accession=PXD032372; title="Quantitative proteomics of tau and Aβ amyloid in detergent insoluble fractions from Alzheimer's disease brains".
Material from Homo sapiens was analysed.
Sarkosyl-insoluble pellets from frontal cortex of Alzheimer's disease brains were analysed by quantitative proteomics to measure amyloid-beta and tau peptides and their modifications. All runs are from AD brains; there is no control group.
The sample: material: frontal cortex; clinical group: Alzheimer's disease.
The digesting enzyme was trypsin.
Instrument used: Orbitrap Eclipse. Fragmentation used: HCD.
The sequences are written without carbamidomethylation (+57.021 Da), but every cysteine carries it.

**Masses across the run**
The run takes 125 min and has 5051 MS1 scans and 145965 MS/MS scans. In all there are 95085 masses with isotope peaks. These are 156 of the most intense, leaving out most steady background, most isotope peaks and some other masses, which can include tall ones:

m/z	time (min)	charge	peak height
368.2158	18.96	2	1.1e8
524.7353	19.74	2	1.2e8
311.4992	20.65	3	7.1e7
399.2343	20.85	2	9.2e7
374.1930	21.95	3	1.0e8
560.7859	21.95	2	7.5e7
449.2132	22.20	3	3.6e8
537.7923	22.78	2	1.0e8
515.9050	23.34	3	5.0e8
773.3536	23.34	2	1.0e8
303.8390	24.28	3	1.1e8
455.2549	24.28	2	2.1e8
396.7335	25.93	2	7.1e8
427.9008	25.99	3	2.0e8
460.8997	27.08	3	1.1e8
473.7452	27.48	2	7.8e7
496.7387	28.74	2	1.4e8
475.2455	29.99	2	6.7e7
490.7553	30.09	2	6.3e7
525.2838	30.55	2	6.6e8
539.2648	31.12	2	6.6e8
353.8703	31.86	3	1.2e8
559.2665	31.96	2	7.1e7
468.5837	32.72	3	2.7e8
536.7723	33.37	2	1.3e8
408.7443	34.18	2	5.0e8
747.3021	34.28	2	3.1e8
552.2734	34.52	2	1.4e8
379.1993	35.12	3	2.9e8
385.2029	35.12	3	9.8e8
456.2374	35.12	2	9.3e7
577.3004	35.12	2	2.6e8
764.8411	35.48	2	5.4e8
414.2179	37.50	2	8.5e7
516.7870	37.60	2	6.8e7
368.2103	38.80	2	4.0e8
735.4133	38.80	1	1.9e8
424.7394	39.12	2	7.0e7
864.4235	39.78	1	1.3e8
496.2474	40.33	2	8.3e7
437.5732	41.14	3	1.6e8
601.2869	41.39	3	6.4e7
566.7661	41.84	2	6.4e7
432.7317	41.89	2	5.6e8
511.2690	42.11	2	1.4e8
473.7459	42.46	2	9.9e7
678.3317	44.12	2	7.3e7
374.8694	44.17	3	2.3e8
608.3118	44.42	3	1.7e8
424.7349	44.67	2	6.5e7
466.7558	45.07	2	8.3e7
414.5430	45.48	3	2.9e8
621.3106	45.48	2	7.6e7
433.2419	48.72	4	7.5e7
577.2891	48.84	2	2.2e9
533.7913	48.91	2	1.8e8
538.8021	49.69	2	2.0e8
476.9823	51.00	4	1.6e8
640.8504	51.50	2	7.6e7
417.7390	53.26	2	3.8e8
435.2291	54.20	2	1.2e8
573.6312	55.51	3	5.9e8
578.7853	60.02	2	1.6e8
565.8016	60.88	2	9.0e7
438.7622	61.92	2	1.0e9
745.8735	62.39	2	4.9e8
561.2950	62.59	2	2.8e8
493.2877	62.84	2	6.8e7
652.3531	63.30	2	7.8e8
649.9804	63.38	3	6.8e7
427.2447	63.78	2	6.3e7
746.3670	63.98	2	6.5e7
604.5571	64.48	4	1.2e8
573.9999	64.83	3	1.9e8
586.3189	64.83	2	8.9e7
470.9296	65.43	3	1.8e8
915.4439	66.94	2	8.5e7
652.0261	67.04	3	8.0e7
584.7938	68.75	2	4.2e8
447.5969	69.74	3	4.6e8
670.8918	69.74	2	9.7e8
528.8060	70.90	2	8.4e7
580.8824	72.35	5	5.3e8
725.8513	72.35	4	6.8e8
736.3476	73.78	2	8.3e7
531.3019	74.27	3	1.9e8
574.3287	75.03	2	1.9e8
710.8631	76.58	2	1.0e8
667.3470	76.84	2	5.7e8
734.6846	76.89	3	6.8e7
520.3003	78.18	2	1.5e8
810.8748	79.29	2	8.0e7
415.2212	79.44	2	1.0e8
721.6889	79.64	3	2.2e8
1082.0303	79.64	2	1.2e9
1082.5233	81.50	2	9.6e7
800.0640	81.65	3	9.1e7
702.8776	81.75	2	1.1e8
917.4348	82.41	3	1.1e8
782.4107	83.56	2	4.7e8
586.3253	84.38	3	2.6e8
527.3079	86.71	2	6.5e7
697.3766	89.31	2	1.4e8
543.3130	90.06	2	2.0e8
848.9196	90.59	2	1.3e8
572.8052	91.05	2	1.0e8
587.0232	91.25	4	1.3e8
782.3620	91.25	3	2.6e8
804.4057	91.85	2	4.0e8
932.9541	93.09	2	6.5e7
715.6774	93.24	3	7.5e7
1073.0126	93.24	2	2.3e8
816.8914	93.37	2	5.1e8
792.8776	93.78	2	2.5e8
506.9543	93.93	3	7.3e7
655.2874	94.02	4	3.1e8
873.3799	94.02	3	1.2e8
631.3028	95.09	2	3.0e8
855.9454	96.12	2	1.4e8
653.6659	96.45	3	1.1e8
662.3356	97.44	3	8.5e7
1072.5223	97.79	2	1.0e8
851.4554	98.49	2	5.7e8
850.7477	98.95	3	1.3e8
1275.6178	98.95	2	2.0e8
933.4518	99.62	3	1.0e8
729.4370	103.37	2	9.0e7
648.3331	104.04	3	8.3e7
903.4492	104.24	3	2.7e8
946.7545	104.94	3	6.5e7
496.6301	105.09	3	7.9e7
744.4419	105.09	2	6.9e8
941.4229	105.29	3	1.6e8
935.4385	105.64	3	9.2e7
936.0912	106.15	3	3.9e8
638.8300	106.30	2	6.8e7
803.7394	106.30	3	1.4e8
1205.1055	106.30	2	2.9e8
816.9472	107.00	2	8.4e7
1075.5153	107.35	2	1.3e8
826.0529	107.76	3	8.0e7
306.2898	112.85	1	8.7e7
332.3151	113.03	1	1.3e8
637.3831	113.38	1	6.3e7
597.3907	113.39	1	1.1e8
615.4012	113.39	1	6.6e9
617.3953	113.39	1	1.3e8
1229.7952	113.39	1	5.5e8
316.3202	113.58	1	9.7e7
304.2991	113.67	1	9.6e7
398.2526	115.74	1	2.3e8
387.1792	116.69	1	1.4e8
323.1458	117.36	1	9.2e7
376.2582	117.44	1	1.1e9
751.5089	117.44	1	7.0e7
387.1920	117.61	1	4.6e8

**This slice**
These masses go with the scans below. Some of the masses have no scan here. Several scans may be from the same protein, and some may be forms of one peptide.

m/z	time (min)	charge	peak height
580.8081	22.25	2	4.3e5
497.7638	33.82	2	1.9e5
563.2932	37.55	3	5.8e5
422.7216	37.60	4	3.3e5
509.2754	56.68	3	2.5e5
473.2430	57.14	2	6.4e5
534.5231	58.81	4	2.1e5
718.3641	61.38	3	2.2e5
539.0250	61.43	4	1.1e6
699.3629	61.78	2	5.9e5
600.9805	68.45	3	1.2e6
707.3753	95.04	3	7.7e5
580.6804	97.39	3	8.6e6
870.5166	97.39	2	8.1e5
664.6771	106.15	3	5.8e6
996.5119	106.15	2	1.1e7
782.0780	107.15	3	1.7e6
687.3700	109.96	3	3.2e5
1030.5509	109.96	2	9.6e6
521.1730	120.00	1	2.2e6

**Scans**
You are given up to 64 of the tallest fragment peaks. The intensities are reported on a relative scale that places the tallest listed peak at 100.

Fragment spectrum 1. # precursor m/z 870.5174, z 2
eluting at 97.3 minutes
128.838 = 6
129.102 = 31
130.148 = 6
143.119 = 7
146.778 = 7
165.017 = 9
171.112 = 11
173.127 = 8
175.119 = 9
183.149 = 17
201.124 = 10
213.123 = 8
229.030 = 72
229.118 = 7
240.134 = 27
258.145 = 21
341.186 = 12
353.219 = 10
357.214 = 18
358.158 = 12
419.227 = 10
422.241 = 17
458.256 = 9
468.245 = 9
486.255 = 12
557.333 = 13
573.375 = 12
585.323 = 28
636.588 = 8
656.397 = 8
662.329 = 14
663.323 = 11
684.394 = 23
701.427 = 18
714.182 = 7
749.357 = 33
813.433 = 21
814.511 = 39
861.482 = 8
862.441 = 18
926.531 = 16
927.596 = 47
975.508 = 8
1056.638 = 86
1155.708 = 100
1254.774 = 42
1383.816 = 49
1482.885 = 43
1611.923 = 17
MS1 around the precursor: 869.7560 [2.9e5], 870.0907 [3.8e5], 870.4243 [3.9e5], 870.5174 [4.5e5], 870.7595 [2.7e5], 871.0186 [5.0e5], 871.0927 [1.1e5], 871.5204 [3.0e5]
Best hit: KEVEVVEIIQATIIR
Certainty: 0.99
Peak labels:
mz,ion
175.119,y1
573.375,y5
701.427,y6
814.511,y7
927.596,y8
1056.638,y9
1155.708,y10
1254.774,y11
1383.816,y12
1482.885,y13
1611.923,y14
258.145,b2
357.214,b3
486.255,b4
585.323,b5
684.394,b6
813.433,b7
240.134,b2-H2O
468.245,b4-H2O
656.397,a6
201.124,int(EV-CO)
229.118,int(EV)
358.158,int(EVE)

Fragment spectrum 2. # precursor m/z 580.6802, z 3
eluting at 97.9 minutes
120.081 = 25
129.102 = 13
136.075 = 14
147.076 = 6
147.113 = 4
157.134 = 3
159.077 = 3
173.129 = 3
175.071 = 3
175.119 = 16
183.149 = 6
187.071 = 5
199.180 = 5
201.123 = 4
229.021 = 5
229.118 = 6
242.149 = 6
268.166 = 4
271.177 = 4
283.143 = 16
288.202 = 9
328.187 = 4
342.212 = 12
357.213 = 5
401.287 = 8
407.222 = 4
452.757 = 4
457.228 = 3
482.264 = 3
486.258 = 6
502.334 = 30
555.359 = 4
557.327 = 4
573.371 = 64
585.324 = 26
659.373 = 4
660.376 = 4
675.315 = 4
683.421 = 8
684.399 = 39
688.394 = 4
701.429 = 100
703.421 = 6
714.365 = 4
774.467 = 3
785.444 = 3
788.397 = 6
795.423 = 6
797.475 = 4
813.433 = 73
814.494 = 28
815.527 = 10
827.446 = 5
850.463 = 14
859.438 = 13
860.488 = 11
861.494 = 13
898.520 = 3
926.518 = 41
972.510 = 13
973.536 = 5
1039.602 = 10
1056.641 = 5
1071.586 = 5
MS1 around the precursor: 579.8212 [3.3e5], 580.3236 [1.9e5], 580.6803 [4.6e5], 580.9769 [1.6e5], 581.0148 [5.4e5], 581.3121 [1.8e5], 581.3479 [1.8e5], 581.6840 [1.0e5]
The same neutral mass as scan 1, at another charge. Recurring here: that scan's b4, b5, b6, b7, y1, y5, y6 and y9.
Best hit: KEVEVVEIIQATIIR
Certainty: 0.99
Peak labels:
mz,ion
175.119,y1
288.202,y2
401.287,y3
502.334,y4
573.371,y5
701.429,y6
1056.641,y9
357.213,b3
486.258,b4
585.324,b5
684.399,b6
813.433,b7
407.222,b7++
926.518,b8
1039.602,b9
271.177,y2-NH3
555.359,y5-H2O
683.421,y6-H2O
342.212,y6-H2O++
795.423,b7-H2O
557.327,a5
785.444,a7
898.520,a8
201.123,int(EV-CO)
229.118,int(EV)
242.149,int(IQ)
328.187,int(VEV)
457.228,int(EVEV)

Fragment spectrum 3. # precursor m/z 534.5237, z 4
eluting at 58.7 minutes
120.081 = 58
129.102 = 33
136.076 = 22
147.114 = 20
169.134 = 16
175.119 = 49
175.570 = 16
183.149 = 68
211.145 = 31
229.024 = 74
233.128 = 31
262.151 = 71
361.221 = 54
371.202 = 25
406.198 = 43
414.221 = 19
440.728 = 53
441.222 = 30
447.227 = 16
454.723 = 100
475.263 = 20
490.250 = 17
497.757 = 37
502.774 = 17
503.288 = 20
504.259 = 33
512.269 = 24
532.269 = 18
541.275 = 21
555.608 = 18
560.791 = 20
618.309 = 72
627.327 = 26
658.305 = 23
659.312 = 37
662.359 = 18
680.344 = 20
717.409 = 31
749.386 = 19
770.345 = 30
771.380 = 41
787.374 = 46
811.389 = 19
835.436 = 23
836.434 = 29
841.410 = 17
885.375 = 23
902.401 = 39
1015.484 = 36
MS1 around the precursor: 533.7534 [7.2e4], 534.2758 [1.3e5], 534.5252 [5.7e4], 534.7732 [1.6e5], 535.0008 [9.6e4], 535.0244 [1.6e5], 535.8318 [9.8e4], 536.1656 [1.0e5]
Best hit: IPPYHYIHVLDQN(-nh3)SNVSR
Certainty: 0.65
Other candidates: IPPYHYIHVLDQNSN(-nh3)VSR (prob. 0.05); another sequence or form (prob. 0.30)
Peak labels under the best match:
mz,ion
175.119,y1
262.151,y2
361.221,y3
475.263,y4
659.312,y6
787.374,y7
902.401,y8
1015.484,y9
555.608,y14+++
211.145,b2
771.380,b6
770.345,y7-NH3
885.375,y8-NH3
183.149,a2
811.389,int(PYHYIH)
136.076,imm Y

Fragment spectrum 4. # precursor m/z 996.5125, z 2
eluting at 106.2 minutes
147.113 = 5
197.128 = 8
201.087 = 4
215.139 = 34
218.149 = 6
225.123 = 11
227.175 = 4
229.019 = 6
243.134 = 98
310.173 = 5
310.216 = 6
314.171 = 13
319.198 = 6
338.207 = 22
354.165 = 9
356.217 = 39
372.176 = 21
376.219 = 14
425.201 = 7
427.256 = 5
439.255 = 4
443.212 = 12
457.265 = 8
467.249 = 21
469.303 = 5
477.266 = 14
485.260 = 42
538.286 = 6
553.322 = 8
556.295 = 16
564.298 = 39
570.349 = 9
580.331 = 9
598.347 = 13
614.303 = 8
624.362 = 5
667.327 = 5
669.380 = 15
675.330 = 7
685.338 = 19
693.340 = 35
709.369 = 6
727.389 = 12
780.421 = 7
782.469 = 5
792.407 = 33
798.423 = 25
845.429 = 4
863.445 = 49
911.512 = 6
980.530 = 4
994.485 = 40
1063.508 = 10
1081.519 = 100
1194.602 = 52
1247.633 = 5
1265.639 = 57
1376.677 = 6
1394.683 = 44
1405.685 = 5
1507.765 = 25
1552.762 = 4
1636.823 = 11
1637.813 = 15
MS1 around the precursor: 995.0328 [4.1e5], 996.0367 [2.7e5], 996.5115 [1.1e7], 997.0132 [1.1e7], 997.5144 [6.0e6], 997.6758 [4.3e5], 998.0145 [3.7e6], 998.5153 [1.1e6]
Best hit: ELLELEALSMAVESTGTAK
Certainty: 0.99
Peak labels:
mz,ion
147.113,y1
218.149,y2
319.198,y3
376.219,y4
477.266,y5
564.298,y6
693.340,y7
792.407,y8
863.445,y9
994.485,y10
1081.519,y11
1194.602,y12
1265.639,y13
1394.683,y14
1507.765,y15
243.134,b2
356.217,b3
485.260,b4
598.347,b5
727.389,b6
798.423,b7
911.512,b8
675.330,y7-H2O
845.429,y9-H2O
1063.508,y11-H2O
1247.633,y13-H2O
1376.677,y14-H2O
225.123,b2-H2O
338.207,b3-H2O
467.249,b4-H2O
580.331,b5-H2O
780.421,b7-H2O
980.530,b9-H2O
215.139,a2
457.265,a4
570.349,a5
201.087,int(EA)
227.175,int(LL)
314.171,int(LEA)
354.165,int(ELE-H2O)
372.176,int(ELE)
427.256,int(LEAL)
443.212,int(ELEA)
469.303,int(LLEL)

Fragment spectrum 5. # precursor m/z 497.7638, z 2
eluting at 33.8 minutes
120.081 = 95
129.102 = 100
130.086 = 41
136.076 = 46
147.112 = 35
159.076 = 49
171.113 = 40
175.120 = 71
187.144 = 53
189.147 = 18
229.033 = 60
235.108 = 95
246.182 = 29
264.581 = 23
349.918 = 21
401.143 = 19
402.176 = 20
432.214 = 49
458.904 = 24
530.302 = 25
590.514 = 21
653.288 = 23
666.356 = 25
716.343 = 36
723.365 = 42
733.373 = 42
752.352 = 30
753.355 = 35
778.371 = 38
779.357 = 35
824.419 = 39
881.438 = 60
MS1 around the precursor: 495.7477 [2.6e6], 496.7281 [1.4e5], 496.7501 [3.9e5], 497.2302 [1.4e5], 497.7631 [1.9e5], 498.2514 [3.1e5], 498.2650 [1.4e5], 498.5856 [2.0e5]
Best hit: LGTGGAYEVK
Certainty: 0.99
Peak labels:
mz,ion
147.112,y1
246.182,y2
666.356,y6
723.365,y7
824.419,y8
881.438,y9
171.113,b2
129.102,y1-H2O
130.086,y1-NH3
432.214,y9-H2O++
136.076,imm Y

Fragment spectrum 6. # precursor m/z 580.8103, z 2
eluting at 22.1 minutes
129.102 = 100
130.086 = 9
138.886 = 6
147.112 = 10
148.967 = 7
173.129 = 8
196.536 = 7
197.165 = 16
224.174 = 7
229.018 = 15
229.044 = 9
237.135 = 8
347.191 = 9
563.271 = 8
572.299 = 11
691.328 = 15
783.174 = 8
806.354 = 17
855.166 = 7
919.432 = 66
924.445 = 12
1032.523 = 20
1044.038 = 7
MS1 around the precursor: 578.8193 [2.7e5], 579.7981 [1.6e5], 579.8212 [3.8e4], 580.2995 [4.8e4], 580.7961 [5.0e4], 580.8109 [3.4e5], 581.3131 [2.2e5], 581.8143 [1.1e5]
Best hit: KILDQSEAEK
Certainty: 0.99
Peak labels:
mz,ion
147.112,y1
347.191,y3
563.271,y5
691.328,y6
806.354,y7
919.432,y8
1032.523,y9
129.102,y1-H2O
130.086,y1-NH3
224.174,b2-H2O
572.299,precursor-NH3++

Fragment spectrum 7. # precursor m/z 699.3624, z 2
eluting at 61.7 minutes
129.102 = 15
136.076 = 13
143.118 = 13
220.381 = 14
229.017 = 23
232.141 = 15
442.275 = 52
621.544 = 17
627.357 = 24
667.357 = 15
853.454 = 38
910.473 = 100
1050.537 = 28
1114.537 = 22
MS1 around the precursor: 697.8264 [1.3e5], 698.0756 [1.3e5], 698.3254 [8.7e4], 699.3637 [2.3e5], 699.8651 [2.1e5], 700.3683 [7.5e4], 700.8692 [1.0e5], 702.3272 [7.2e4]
Best hit: GLLGM(ox)GPEGQPLGR
Certainty: 0.90
Peak labels:
mz,ion
232.141,y2
442.275,y4
627.357,y6
853.454,y8
910.473,y9
1114.537,y11
1050.537,y11-CH4SO
143.118,a2

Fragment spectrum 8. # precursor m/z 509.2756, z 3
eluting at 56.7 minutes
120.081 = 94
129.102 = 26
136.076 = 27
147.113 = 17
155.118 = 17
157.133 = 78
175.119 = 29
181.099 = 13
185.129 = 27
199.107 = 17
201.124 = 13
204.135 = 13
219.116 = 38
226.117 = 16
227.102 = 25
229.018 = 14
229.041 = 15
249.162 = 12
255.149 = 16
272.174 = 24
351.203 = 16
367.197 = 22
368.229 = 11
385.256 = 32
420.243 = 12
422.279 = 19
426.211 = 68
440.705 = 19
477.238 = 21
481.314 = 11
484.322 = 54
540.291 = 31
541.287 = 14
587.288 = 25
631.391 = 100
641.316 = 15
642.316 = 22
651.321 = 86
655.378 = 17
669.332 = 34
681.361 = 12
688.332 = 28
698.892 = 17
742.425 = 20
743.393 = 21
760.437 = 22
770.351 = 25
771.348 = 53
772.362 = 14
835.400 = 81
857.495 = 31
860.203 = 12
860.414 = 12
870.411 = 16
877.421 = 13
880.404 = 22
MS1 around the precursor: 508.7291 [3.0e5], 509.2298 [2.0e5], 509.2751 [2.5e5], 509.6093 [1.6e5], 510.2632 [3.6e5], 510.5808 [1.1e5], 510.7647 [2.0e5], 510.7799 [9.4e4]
Best hit: ESARPQPEFVLPR
Certainty: 0.99
Peak labels:
mz,ion
175.119,y1
272.174,y2
385.256,y3
484.322,y4
631.391,y5
760.437,y6
857.495,y7
655.378,y11++
698.892,y12++
669.332,b6
255.149,y2-NH3
368.229,y3-NH3
742.425,y6-H2O
420.243,y7-H2O++
426.211,b4-H2O
651.321,b6-H2O
877.421,b8-H2O
199.107,int(PE-CO)
226.117,int(PQ)
227.102,int(PE)
120.081,imm F
Probably co-isolated: AIFTGYYGK (2+), giving y1 147.113, b2 185.129, y2 204.135, y3 367.197, y5 587.288, y6 688.332, y7 835.400

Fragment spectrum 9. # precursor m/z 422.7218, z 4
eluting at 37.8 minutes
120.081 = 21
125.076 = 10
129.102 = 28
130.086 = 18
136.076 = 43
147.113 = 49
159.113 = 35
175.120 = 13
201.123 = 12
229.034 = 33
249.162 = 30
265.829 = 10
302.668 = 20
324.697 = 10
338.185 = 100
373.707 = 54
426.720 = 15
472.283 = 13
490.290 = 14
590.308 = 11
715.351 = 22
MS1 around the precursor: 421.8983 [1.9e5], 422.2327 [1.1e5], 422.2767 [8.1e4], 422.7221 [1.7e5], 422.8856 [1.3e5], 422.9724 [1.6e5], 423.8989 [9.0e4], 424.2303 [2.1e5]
Best hit: RVPHNAAVQVYDYR
Certainty: 0.90
Peak labels:
mz,ion
175.120,y1
338.185,y2
715.351,y5
490.290,b4
302.668,b5++
373.707,b7++
120.081,b2-NH3++
472.283,b4-H2O
590.308,int(PHNAAV)
136.076,imm Y

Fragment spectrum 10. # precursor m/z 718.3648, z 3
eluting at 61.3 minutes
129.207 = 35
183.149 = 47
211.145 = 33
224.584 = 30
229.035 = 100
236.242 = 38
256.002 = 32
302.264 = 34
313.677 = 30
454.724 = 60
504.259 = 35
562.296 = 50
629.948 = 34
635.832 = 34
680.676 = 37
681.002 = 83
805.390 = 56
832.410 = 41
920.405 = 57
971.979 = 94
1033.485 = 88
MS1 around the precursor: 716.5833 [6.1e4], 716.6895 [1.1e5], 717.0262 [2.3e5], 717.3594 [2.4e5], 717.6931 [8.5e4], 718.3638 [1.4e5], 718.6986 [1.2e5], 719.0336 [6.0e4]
Best hit: IPPYHYIHVLDQN(deam)SNVSR
Certainty: 0.85
Other candidates: another sequence or form (prob. 0.15)
Peak labels:
mz,ion
562.296,y5
805.390,y7
920.405,y8
1033.485,y9
971.979,y16++
211.145,b2
183.149,a2

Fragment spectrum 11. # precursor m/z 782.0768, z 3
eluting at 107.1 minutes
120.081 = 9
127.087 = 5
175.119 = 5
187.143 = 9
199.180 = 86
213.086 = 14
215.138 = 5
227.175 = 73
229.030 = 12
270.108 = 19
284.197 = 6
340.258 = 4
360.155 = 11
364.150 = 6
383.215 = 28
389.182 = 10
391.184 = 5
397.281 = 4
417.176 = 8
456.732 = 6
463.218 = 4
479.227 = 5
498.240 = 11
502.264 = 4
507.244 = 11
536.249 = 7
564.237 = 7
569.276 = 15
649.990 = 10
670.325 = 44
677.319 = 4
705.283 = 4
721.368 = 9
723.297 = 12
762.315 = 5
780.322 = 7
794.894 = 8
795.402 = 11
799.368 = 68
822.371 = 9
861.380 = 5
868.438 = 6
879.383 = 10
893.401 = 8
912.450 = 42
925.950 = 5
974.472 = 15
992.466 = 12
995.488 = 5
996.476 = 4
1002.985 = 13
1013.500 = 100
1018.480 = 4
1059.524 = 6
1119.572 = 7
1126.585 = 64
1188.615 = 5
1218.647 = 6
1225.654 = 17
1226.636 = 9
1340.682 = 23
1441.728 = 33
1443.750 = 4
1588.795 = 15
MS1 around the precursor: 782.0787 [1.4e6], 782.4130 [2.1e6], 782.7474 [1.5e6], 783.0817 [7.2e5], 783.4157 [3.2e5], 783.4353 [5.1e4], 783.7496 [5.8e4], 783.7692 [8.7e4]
Best hit: LLLGPDFFTDVITIETADHAR
Certainty: 0.99
Peak labels:
mz,ion
175.119,y1
383.215,y3
498.240,y4
569.276,y5
670.325,y6
799.368,y7
912.450,y8
456.732,y8++
1013.500,y9
1126.585,y10
1225.654,y11
1340.682,y12
1441.728,y13
721.368,y13++
1588.795,y14
794.894,y14++
868.438,y15++
925.950,y16++
974.472,y17++
1002.985,y18++
1059.524,y19++
227.175,b2
340.258,b3
397.281,b4
1119.572,b10
1218.647,b11
391.184,y7-H2O++
995.488,y9-H2O
996.476,y9-NH3
199.180,a2
187.143,int(IT-CO)
213.086,int(PD)
215.138,int(IT)
270.108,int(GPD)
284.197,int(LLG)
360.155,int(PDF)
364.150,int(FTD)
417.176,int(GPDF)
463.218,int(FTDV)
723.297,int(PDFFTD)
120.081,imm F
795.402,y14++ iso1

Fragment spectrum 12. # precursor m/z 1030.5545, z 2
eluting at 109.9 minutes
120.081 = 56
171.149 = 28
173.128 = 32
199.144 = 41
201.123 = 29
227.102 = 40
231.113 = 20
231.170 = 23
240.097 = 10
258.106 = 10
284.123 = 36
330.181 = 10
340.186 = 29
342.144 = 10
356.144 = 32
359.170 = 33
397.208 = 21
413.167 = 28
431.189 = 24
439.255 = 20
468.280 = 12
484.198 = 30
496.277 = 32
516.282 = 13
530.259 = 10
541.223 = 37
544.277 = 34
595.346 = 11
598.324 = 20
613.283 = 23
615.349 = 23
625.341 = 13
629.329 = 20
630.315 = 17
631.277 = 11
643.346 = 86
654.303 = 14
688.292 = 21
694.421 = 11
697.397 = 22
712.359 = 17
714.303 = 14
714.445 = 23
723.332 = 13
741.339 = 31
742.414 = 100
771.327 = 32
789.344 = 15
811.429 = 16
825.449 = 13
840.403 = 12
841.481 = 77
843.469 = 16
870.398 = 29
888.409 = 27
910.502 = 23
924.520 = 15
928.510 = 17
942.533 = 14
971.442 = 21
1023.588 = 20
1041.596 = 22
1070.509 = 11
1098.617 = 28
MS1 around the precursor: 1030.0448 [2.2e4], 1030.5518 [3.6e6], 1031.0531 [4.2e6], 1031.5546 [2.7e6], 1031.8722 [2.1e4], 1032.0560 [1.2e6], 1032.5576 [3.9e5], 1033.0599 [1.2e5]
Best hit: VVFGPELVSLGPEEQFTVL
Certainty: 0.90
Peak labels:
mz,ion
231.170,y2
199.144,b2
629.329,b6
742.414,b7
841.481,b8
928.510,b9
1041.596,b10
1098.617,b11
910.502,b9-H2O
1023.588,b10-H2O
171.149,a2
284.123,int(GPE)
340.186,int(PEL)
356.144,int(PEE)
397.208,int(GPEL)
413.167,int(GPEE)
431.189,int(FGPE)
439.255,int(PELV)
120.081,imm F

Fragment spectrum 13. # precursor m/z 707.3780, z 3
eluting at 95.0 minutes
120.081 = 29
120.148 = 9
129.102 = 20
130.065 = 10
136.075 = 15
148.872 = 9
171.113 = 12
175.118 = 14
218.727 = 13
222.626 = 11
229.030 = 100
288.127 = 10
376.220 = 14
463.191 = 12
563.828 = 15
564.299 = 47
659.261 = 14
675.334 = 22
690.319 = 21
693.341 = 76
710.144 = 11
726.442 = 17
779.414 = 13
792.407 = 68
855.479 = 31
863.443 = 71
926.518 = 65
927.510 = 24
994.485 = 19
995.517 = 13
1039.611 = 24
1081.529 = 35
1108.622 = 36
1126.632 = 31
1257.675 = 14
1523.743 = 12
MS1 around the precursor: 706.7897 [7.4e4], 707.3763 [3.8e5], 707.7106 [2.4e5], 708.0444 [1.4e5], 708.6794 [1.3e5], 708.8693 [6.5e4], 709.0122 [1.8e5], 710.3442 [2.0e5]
Relative to scan 4, the neutral mass is about 128.10 Da heavier. Recurring here: scan 4's y4, y6, y7, y8, y9, y10 and y11. Shifted by that mass: that scan's b5 to 726.442 (b6 here), b6 to 855.479 (b7 here), b7 to 926.518 (b8 here), b8 to 1039.611 (b9 here).
Best hit: KELLELEALSMAVESTGTAK
Certainty: 0.99
Peak labels:
mz,ion
376.220,y4
564.299,y6
693.341,y7
792.407,y8
863.443,y9
994.485,y10
1081.529,y11
726.442,b6
855.479,b7
926.518,b8
1039.611,b9
1126.632,b10
563.828,b10++
1257.675,b11
129.102,y1-H2O
675.334,y7-H2O
1108.622,b10-H2O
171.113,int(AV)

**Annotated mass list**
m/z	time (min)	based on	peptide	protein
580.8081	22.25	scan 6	KILDQSEAEK	MVP
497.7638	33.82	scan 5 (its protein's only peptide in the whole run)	LGTGGAYEVK	MAST4 (rests on one peptide)
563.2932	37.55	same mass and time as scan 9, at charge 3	RVPHNAAVQVYDYR	MVP
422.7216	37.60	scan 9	RVPHNAAVQVYDYR	MVP
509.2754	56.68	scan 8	ESARPQPEFVLPR	ATCAY
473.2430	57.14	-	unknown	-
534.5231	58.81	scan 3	IPPYHYIHVLDQN(-nh3)SNVSR (uncertain)	MVP, if the peptide is right
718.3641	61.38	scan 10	IPPYHYIHVLDQN(deam)SNVSR	MVP
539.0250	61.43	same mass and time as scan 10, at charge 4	IPPYHYIHVLDQN(deam)SNVSR	MVP
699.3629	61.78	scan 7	GLLGM(ox)GPEGQPLGR	MVP
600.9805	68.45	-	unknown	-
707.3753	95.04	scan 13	KELLELEALSMAVESTGTAK	MVP
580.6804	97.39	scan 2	KEVEVVEIIQATIIR	MVP
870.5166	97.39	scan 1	KEVEVVEIIQATIIR	MVP
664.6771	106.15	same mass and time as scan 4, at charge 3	ELLELEALSMAVESTGTAK	MVP
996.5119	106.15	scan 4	ELLELEALSMAVESTGTAK	MVP
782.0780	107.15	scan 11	LLLGPDFFTDVITIETADHAR	MVP
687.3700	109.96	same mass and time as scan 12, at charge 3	VVFGPELVSLGPEEQFTVL	MVP
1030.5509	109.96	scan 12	VVFGPELVSLGPEEQFTVL	MVP
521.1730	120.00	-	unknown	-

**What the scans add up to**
- Scans 1, 2, 4, 6, 7, 9, 10, 11, 12 and 13: 9 peptides of Major vault protein (MVP, Q14764). These scans cover residues 10-27, 155-169, 461-474, 480-498, 516-536, 692-701, 704-723 and 847-860 of its 893 residues. Scan 3 may belong here too.